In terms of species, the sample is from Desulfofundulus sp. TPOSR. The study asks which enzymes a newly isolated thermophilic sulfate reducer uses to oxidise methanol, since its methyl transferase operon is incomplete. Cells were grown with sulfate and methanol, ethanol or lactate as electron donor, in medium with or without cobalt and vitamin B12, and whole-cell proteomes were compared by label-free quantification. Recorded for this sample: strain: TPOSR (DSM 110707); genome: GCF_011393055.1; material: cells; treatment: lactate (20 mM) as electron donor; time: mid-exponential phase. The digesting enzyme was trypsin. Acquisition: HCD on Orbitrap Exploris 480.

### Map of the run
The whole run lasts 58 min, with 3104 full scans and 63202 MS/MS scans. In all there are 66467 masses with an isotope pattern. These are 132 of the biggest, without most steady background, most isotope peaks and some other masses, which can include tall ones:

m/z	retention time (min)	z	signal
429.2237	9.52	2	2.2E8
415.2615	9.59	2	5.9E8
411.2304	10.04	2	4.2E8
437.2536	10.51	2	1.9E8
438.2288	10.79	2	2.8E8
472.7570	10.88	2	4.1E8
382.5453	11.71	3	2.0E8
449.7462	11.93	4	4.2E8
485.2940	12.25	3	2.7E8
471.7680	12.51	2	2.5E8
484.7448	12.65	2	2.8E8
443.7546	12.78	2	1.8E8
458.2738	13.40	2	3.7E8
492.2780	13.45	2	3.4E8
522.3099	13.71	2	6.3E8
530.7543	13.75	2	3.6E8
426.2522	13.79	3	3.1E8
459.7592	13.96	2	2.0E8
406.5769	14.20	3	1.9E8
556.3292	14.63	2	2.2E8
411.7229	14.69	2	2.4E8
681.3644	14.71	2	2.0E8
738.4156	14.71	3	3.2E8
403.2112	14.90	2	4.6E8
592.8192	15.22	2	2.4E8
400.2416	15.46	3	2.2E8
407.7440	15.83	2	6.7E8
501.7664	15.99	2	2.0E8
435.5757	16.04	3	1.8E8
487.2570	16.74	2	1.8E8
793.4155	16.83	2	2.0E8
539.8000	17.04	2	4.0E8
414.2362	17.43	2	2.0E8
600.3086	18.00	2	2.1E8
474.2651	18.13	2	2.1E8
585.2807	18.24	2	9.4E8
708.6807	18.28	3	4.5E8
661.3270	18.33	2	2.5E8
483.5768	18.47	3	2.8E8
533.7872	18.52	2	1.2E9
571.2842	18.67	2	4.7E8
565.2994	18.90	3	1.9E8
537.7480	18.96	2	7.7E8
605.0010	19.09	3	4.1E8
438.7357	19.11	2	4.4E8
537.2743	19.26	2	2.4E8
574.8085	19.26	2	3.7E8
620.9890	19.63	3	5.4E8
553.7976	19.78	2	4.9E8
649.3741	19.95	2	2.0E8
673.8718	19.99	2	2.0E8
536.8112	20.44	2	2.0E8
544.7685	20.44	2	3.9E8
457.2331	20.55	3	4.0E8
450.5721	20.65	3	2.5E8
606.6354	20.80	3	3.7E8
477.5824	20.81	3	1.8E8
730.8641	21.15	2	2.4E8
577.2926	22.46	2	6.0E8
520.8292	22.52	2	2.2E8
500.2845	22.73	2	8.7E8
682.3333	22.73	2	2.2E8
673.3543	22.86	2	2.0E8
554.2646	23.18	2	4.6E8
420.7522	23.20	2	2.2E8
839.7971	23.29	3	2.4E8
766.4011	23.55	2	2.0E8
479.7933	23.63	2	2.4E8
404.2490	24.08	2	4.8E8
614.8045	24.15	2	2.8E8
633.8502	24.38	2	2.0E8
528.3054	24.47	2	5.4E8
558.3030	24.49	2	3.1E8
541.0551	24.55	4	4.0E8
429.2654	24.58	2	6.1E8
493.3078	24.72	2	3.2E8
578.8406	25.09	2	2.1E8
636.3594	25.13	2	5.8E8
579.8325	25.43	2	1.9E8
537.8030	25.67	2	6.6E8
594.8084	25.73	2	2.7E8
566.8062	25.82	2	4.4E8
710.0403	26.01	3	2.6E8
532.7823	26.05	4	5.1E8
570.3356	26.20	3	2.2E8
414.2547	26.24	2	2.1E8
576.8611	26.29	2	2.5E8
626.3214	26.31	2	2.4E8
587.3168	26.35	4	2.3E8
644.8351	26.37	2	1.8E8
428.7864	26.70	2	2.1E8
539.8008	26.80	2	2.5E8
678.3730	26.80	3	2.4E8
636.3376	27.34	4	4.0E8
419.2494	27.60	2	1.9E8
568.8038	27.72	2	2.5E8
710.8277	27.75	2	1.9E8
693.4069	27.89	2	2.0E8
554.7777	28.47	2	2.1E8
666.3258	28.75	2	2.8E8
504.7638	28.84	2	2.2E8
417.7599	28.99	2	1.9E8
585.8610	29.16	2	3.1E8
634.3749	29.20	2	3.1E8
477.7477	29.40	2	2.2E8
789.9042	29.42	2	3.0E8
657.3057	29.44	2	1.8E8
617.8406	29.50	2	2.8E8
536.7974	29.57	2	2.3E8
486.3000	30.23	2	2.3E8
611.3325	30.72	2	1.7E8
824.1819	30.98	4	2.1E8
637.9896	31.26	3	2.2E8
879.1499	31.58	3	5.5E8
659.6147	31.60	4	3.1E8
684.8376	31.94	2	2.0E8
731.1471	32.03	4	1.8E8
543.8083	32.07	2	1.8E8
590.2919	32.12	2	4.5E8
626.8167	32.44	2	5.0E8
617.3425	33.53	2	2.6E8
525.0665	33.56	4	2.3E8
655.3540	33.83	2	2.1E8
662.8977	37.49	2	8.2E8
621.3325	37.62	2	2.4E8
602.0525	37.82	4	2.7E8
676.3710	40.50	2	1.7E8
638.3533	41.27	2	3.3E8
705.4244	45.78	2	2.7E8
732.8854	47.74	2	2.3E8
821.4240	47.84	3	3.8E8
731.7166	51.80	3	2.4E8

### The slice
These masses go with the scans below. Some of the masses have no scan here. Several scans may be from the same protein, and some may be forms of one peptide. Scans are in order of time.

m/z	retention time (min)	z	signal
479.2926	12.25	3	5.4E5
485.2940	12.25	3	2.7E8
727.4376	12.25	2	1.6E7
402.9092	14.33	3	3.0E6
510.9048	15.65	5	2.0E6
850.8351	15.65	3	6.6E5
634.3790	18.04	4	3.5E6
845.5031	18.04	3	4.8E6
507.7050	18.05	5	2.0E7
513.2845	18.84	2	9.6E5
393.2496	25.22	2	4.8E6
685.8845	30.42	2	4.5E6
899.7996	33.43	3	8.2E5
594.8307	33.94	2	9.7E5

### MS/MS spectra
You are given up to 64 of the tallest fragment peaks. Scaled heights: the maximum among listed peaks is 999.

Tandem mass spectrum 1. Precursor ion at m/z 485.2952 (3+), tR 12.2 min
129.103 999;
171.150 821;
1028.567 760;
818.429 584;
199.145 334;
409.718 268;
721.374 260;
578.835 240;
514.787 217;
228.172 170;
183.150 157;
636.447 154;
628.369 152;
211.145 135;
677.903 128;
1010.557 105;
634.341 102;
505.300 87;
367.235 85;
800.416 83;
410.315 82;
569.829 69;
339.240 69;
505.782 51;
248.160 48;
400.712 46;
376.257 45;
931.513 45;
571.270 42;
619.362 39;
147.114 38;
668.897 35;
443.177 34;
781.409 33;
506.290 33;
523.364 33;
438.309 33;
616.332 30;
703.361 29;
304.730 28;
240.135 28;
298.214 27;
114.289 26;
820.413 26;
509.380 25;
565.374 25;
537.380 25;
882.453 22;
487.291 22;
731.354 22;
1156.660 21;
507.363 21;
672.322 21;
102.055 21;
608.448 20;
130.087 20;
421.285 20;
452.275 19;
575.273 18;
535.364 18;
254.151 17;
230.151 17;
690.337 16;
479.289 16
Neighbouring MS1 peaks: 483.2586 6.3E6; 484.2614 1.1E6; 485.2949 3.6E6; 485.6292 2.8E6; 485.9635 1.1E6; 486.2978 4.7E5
Leading candidate: VVVKPLPSEEKTK
Assignment confidence: high
Source protein: Co-chaperonin GroES (groES, A0A1M6E6F8, Desulfofundulus thermosubterraneus)
Fragment annotation: 102.055 imm(E); 129.103 y(1)-H2O; 130.087 y(1)-NH3; 147.114 y(1); 171.150 a(2); 183.150 PL-CO internal; 199.145 b(2); 211.145 PL internal; 228.172 VK internal; 230.151 y(2)-H2O; 248.160 y(2); 298.214 b(3); 339.240 KPL internal; 376.257 y(3); 400.712 y(7)-H2O(2+); 409.718 y(7)(2+); 438.309 VKPL internal; 443.177 PSEE internal; 479.289 precursor-H2O(3+); 487.291 y(4)-H2O; 505.300 y(4); 505.782 y(9)-H2O(2+); 514.787 y(9)(2+); 523.364 b(5); 569.829 y(10)-H2O(2+); 578.835 y(10)(2+); 608.448 a(6); 616.332 y(5)-H2O; 619.362 y(11)-H2O(2+); 628.369 y(11)(2+); 634.341 y(5); 636.447 b(6); 668.897 y(12)-H2O(2+); 672.322 PSEEKT internal; 677.903 y(12)(2+); 703.361 y(6)-H2O; 721.374 y(6); 800.416 y(7)-H2O; 818.429 y(7); 931.513 y(8); 1010.557 y(9)-H2O; 1028.567 y(9); 1156.660 y(10)

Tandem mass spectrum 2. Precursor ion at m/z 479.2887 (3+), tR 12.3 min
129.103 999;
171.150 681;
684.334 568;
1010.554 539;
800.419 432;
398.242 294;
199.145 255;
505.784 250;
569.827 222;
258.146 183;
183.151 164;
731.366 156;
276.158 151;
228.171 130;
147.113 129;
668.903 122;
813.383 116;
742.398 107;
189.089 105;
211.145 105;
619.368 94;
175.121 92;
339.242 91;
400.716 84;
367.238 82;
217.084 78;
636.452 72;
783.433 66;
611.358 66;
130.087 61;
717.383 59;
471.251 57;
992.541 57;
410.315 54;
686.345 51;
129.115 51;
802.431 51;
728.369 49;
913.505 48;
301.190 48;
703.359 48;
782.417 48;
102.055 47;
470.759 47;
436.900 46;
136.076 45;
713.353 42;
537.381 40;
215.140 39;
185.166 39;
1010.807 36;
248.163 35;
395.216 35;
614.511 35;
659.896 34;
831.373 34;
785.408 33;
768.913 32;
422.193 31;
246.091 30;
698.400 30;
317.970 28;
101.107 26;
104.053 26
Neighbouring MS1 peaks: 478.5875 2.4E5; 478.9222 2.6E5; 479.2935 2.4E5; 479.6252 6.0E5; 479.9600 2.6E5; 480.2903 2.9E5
Leading candidate: VVVKPLPS[Dehydrated]EEKTK
Assignment confidence: low
Runners-up: VVVKPLPSE[Dehydrated]EKTK - very low; VVVKPLPSEE[Dehydrated]KTK - very low
The site of the modification is ambiguous.
Source protein: Co-chaperonin GroES (groES, A0A1M6E6F8, Desulfofundulus thermosubterraneus)
Fragment annotation for the first candidate: 101.107 imm(K); 102.055 imm(E); 129.103 y(1)-H2O; 130.087 y(1)-NH3; 147.113 y(1); 171.150 a(2); 183.151 PL-CO internal; 199.145 b(2); 211.145 PL internal; 228.171 VK internal; 248.163 y(2); 258.146 EK internal; 339.242 KPL internal; 400.716 y(7)(2+); 505.784 y(9)(2+); 569.827 y(10)(2+); 619.368 y(11)(2+); 636.452 b(6); 659.896 y(12)-H2O(2+); 668.903 y(12)(2+); 686.345 y(6)-NH3; 703.359 y(6); 782.417 y(7)-H2O; 800.419 y(7); 913.505 y(8); 992.541 y(9)-H2O; 1010.554 y(9)

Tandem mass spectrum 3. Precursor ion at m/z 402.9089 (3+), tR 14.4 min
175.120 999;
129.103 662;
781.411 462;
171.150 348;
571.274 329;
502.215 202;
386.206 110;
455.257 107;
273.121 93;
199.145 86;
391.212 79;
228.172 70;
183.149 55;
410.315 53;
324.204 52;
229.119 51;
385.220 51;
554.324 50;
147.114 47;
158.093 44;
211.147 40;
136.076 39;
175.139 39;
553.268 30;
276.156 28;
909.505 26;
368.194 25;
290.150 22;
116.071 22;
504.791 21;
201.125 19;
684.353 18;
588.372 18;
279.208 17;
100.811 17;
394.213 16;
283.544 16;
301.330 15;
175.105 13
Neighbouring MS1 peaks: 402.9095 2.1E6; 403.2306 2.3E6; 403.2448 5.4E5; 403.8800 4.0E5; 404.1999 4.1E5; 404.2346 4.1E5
Compared with scan 1, this peptide measures about 247.16 Da lighter. Shared peaks include that scan's b(2) and y(1). Shifted by that mass, divided by the ion's charge: that scan's y(7) to 571.274 (y(5) here), y(8) to 684.353 (y(6) here), y(9) to 781.411 (y(7) here), y(9)(2+) to 391.212 (y(7)(2+) here), y(10) to 909.505 (y(8) here).
Leading candidate: VVVKPLPS[Dehydrated]EEK
Assignment confidence: low
Runners-up: VVVKPLPSE[Dehydrated]EK - very low
The site of the modification is ambiguous.
Source protein: Co-chaperonin GroES (groES, A0A1M6E6F8, Desulfofundulus thermosubterraneus)
Fragment annotation for the first candidate: 129.103 y(1)-H2O; 147.114 y(1); 171.150 a(2); 199.145 b(2); 276.156 y(2); 391.212 y(7)(2+); 455.257 y(8)(2+); 504.791 y(9)(2+); 553.268 y(5)-H2O; 554.324 y(10)(2+); 571.274 y(5); 684.353 y(6); 781.411 y(7); 909.505 y(8)

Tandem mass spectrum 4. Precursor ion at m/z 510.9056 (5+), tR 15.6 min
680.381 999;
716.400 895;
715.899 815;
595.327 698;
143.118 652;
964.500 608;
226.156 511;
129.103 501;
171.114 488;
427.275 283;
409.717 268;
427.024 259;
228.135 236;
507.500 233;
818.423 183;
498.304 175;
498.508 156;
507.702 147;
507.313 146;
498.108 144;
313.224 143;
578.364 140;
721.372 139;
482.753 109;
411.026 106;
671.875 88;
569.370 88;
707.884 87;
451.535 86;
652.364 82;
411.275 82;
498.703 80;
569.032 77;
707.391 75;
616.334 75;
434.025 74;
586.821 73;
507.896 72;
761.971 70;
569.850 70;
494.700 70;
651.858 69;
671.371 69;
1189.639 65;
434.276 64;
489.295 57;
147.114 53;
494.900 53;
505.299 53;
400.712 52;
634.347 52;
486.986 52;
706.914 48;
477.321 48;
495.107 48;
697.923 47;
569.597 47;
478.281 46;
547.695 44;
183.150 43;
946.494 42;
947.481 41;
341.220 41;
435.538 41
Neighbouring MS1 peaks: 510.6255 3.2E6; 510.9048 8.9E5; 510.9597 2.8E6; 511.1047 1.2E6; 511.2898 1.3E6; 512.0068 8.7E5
Against scan 1, this peptide measures about 1096.63 Da heavier. The peaks in common include that scan's y(1), y(4), y(5), y(6), y(7) and y(7)(2+).
Leading candidate: M[Oxidation]KIRPLGERVVVKPLPSEEKTK
Assignment confidence: fairly high
Source protein: Co-chaperonin GroES (groES, A0A1M6E6F8, Desulfofundulus thermosubterraneus)
Fragment annotation: 129.103 y(1)-H2O; 147.114 y(1); 400.712 y(7)-H2O(2+); 409.717 y(7)(2+); 498.108 precursor-CH4SO(5+); 498.304 precursor-CH4SO(5+) 13C; 498.508 precursor-CH4SO(5+) 13C2; 505.299 y(4); 507.500 precursor-NH3(5+); 507.702 precursor-NH3(5+) 13C; 578.364 b(15)(3+); 616.334 y(5)-H2O; 634.347 y(5); 697.923 b(12)(2+); 721.372 y(6); 761.971 b(13)(2+); 818.423 y(7)

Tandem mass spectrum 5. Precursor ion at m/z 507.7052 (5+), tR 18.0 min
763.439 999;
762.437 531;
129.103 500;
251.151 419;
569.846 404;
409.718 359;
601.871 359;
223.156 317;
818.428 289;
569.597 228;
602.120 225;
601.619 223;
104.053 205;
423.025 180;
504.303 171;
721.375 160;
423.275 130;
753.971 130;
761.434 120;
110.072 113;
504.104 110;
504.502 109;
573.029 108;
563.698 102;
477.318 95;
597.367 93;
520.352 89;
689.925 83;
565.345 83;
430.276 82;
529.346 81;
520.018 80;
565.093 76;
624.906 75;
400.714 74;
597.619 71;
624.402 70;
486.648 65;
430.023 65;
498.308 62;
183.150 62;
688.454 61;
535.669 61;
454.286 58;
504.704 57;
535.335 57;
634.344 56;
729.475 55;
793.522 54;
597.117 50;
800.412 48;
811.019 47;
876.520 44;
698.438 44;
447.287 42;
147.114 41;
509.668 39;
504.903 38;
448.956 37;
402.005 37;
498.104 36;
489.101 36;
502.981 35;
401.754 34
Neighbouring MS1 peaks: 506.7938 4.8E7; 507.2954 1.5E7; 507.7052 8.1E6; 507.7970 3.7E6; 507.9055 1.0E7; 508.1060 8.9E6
Relative to scan 4, this peptide measures about 16.00 Da lighter. Shared peaks include scan 4's y(1), y(5), y(6), y(7) and y(7)(2+). Moved by the same mass, divided by the ion's charge: that scan's b(12)(2+) to 689.925, b(13)(2+) to 753.971, b(15)(3+) to 573.029.
Leading candidate: MKIRPLGERVVVKPLPSEEKTK
Assignment confidence: fairly high
Source protein: Co-chaperonin GroES (groES, A0A1M6E6F8, Desulfofundulus thermosubterraneus)
Fragment annotation: 104.053 imm(M); 129.103 y(1)-H2O; 147.114 y(1); 400.714 y(7)-H2O(2+); 409.718 y(7)(2+); 502.981 b(13)(3+); 504.104 precursor-H2O(5+); 504.303 precursor-NH3(5+); 504.502 precursor-NH3(5+) 13C; 504.704 precursor-NH3(5+) 13C2; 504.903 precursor-NH3(5+) 13C3; 535.335 b(14)(3+); 535.669 b(14)(3+) 13C; 573.029 b(15)(3+); 634.344 y(5); 689.925 b(12)(2+); 721.375 y(6); 753.971 b(13)(2+); 800.412 y(7)-H2O; 818.428 y(7)

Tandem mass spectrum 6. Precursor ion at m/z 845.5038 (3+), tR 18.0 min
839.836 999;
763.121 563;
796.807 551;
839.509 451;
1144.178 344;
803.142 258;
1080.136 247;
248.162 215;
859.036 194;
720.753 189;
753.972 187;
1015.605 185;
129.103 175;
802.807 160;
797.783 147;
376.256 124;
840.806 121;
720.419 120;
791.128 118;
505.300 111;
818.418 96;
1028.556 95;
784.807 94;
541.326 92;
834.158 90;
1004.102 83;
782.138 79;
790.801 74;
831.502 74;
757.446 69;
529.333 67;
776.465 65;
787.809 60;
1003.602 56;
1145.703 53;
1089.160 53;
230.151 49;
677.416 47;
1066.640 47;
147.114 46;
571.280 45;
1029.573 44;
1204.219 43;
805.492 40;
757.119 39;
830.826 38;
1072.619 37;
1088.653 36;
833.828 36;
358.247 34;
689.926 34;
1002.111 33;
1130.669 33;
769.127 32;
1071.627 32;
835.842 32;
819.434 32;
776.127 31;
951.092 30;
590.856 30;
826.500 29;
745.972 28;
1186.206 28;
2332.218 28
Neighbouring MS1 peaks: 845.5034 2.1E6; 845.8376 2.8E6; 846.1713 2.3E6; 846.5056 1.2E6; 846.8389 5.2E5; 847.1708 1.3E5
Same neutral mass as scan 5, at another charge and at about the same time. Shared peaks include that scan's b(12)(2+), b(13)(2+), y(1) and y(7).
Leading candidate: MKIRPLGERVVVKPLPSEEKTK
Assignment confidence: high
Source protein: Co-chaperonin GroES (groES, A0A1M6E6F8, Desulfofundulus thermosubterraneus)
Fragment annotation: 129.103 y(1)-H2O; 147.114 y(1); 230.151 y(2)-H2O; 248.162 y(2); 358.247 y(3)-H2O; 376.256 y(3); 505.300 y(4); 529.333 b(4); 541.326 b(9)(2+); 590.856 b(10)(2+); 689.926 b(12)(2+); 753.972 b(13)(2+); 805.492 y(14)(2+); 818.418 y(7); 839.509 precursor-H2O(3+); 839.836 precursor-NH3(3+); 859.036 b(15)(2+); 951.092 b(17)(2+); 1003.602 y(18)(2+); 1004.102 y(18)(2+) 13C; 1015.605 b(18)(2+); 1028.556 y(9); 1071.627 b(19)-NH3(2+); 1072.619 y(19)-H2O(2+); 1080.136 b(19)(2+); 1144.178 b(20)(2+); 1186.206 b(21)-NH3(2+)

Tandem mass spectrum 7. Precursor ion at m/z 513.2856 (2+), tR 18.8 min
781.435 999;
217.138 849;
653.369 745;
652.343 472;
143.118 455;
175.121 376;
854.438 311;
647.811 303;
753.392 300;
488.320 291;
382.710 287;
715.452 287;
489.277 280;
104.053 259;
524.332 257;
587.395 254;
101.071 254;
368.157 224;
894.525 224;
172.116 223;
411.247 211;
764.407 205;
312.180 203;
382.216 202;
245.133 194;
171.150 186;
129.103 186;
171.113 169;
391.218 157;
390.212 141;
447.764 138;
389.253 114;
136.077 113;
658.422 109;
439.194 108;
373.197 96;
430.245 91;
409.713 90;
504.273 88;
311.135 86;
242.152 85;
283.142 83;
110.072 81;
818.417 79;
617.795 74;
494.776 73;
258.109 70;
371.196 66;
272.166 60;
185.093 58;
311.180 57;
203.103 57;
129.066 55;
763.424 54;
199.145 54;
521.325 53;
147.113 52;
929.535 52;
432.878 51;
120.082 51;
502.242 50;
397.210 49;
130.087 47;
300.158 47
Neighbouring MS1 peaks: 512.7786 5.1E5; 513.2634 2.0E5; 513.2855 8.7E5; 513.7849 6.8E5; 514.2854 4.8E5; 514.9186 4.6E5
Leading candidate: MLQELVHR
Assignment confidence: high
Source protein: GTP diphosphokinase (SAMN02745219_03271, A0A1M6LXS8, Desulfofundulus thermosubterraneus)
Fragment annotation: 101.071 imm(Q); 104.053 imm(M); 110.072 imm(H); 175.121 y(1); 217.138 a(2); 242.152 LQ internal; 245.133 b(2); 258.109 QE internal; 312.180 y(2); 371.196 LQE internal; 373.197 b(3); 382.216 y(6)-H2O(2+); 382.710 y(6)-NH3(2+); 391.218 y(6)(2+); 411.247 y(3); 447.764 y(7)(2+); 502.242 b(4); 504.273 precursor-H2O(2+); 524.332 y(4); 653.369 y(5); 763.424 y(6)-H2O; 764.407 y(6)-NH3; 781.435 y(6); 894.525 y(7)

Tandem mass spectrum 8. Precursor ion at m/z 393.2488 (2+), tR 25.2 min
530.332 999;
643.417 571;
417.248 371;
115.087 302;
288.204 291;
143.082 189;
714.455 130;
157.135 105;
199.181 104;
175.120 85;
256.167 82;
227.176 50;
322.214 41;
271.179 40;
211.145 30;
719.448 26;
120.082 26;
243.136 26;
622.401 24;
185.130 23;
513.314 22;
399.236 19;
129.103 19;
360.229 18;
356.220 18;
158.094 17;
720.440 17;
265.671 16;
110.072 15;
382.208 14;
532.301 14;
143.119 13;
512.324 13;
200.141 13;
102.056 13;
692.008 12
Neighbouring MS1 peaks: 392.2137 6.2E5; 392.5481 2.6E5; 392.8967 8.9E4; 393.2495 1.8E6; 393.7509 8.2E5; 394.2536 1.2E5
Leading candidate: AAIQ[Deamidated]ILR
Assignment confidence: medium
Runners-up: AAIIQ[Deamidated]LR - very low
The order of two neighbouring residues is in doubt.
Source protein: GTP diphosphokinase (SAMN02745219_03271, A0A1M6LXS8, Desulfofundulus thermosubterraneus), if the peptide is right
Fragment annotation for the first candidate: 115.087 a(2); 143.082 b(2); 157.135 AI-CO internal; 158.094 y(1)-NH3; 175.120 y(1); 185.130 AI internal; 199.181 IL-CO internal; 227.176 IL internal; 243.136 IQ[Deamidated] internal; 256.167 b(3); 265.671 y(4)(2+); 271.179 y(2)-NH3; 288.204 y(2); 322.214 y(5)(2+); 356.220 IQ[Deamidated]I internal; 512.324 y(4)-H2O; 530.332 y(4); 643.417 y(5); 714.455 y(6)

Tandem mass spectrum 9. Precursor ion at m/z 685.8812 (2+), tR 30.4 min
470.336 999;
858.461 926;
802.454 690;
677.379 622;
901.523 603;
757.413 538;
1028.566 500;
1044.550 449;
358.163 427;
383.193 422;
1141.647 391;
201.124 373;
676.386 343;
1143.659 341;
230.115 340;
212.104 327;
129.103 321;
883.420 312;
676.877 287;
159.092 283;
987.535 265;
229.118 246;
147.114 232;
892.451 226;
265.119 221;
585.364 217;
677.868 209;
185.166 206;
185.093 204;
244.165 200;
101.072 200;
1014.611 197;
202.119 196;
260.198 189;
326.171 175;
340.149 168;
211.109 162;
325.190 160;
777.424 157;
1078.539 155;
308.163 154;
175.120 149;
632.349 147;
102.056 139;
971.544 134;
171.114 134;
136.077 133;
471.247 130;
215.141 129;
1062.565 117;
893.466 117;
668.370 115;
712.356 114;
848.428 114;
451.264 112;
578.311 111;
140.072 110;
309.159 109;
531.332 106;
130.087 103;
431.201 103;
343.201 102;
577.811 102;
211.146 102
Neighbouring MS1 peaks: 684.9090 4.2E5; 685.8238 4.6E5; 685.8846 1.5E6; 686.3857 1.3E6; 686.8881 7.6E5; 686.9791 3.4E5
Leading candidate: QTLGLTGDDPLIK
Assignment confidence: high
Source protein: Probable GTP-binding protein EngB (engB, A0A1M6FKR1, Desulfofundulus thermosubterraneus)
Fragment annotation: 101.072 a(1); 129.103 y(1)-H2O; 130.087 y(1)-NH3; 147.114 y(1); 171.114 LG internal; 202.119 a(2); 211.146 PL internal; 212.104 b(2)-H2O; 215.141 TL internal; 230.115 b(2); 260.198 y(2); 325.190 b(3)-H2O; 326.171 b(3)-NH3; 343.201 b(3); 383.193 b(4)-NH3; 470.336 y(4); 585.364 y(5); 676.877 precursor-H2O(2+); 757.413 y(7); 858.461 y(8); 883.420 b(9)-H2O; 971.544 y(9); 1028.566 y(10); 1141.647 y(11)

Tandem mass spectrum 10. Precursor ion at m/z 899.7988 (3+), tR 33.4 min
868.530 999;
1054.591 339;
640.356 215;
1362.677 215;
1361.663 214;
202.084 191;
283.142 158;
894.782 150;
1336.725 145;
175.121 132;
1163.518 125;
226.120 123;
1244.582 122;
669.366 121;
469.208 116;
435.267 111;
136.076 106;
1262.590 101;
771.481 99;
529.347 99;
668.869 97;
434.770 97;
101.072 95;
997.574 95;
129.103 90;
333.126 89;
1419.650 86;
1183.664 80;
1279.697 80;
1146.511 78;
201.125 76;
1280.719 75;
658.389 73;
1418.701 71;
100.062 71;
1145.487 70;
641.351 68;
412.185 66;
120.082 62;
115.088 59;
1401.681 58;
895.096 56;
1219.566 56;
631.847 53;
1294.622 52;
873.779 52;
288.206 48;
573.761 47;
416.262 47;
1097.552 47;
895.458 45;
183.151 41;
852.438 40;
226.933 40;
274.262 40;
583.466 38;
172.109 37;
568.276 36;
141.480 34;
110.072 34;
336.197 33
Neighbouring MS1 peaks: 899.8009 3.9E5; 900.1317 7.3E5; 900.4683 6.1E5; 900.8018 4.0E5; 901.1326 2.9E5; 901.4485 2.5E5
Leading candidate: SNMYQSLHTTVVGPQGEPLEIQIR
Assignment confidence: high
Source protein: GTP diphosphokinase (SAMN02745219_03271, A0A1M6LXS8, Desulfofundulus thermosubterraneus)
Fragment annotation: 101.072 imm(Q); 110.072 imm(H); 136.076 imm(Y); 175.121 y(1); 201.125 SL internal; 202.084 b(2); 226.120 PQ internal; 283.142 GPQ internal; 288.206 y(2); 333.126 b(3); 412.185 PQGE internal; 416.262 y(3); 434.770 y(7)(2+); 529.347 y(4); 573.761 b(10)-NH3(2+); 631.847 y(11)-NH3(2+); 640.356 y(11)(2+); 641.351 y(5)-NH3; 658.389 y(5); 668.869 y(12)(2+); 669.366 y(12)(2+) 13C; 771.481 y(6); 868.530 y(7); 997.574 y(8); 1054.591 y(9); 1145.487 b(10)-H2O; 1146.511 b(10)-NH3; 1163.518 b(10); 1244.582 b(11)-H2O; 1262.590 b(11); 1279.697 y(11); 1336.725 y(12); 1361.663 b(12); 1362.677 b(12) 13C; 1401.681 b(13)-NH3; 1418.701 b(13)

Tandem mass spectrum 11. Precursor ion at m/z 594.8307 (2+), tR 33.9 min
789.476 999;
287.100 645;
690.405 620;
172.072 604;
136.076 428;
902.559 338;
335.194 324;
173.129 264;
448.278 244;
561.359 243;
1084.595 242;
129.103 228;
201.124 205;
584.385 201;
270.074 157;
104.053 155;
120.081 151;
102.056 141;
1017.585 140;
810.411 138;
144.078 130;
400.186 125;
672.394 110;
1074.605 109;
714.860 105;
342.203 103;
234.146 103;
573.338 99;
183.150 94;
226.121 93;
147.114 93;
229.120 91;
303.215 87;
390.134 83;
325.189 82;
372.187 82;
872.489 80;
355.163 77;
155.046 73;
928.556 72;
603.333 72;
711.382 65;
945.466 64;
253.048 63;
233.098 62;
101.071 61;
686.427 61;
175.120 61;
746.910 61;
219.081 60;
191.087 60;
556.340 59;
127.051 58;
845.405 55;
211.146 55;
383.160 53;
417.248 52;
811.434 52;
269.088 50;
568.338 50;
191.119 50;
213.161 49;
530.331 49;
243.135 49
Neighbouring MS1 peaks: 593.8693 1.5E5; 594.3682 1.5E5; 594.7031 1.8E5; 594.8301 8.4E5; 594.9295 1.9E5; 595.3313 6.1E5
Leading candidate: NGDIVEILTSK
Assignment confidence: high
Source protein: GTP diphosphokinase (SAMN02745219_03271, A0A1M6LXS8, Desulfofundulus thermosubterraneus)
Fragment annotation: 102.056 imm(E); 129.103 y(1)-H2O; 144.078 a(2); 147.114 y(1); 155.046 b(2)-NH3; 172.072 b(2); 201.124 DI-CO internal; 213.161 IV internal; 229.120 DI internal; 234.146 y(2); 243.135 EI internal; 269.088 b(3)-H2O; 270.074 b(3)-NH3; 287.100 b(3); 335.194 y(3); 342.203 IVE internal; 372.187 a(4); 383.160 b(4)-NH3; 400.186 b(4); 448.278 y(4); 561.359 y(5); 672.394 y(6)-H2O; 690.405 y(6); 789.476 y(7); 902.559 y(8); 1017.585 y(9); 1074.605 y(10)

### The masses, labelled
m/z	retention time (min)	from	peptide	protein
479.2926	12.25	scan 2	VVVKPLPS[Dehydrated]EEKTK (site uncertain)	groES
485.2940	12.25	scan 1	VVVKPLPSEEKTK	groES
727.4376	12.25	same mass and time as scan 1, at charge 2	VVVKPLPSEEKTK	groES
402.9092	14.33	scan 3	VVVKPLPS[Dehydrated]EEK (site uncertain)	groES
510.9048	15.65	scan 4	M[Oxidation]KIRPLGERVVVKPLPSEEKTK	groES
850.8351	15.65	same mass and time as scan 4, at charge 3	M[Oxidation]KIRPLGERVVVKPLPSEEKTK	groES
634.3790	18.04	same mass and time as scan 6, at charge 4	MKIRPLGERVVVKPLPSEEKTK	groES
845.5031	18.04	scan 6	MKIRPLGERVVVKPLPSEEKTK	groES
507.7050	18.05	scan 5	MKIRPLGERVVVKPLPSEEKTK	groES
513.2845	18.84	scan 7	MLQELVHR	GTP diphosphokinase (A0A1M6LXS8)
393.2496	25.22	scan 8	AAIQ[Deamidated]ILR (uncertain)	GTP diphosphokinase (A0A1M6LXS8), if the peptide is right
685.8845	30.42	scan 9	QTLGLTGDDPLIK	engB
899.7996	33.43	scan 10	SNMYQSLHTTVVGPQGEPLEIQIR	GTP diphosphokinase (A0A1M6LXS8)
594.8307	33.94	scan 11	NGDIVEILTSK	GTP diphosphokinase (A0A1M6LXS8)

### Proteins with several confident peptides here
- Scans 1, 2, 3, 4, 5 and 6: 3 peptides of Co-chaperonin GroES (groES, A0A1M6E6F8, Desulfofundulus thermosubterraneus). These scans cover residues 1-22 of its 96 residues.
- Scans 7, 10 and 11: 3 peptides of GTP diphosphokinase (SAMN02745219_03271, A0A1M6LXS8, Desulfofundulus thermosubterraneus). These scans cover residues 14-21, 311-334 and 449-459 of its 728 residues. Scan 8 may belong here too.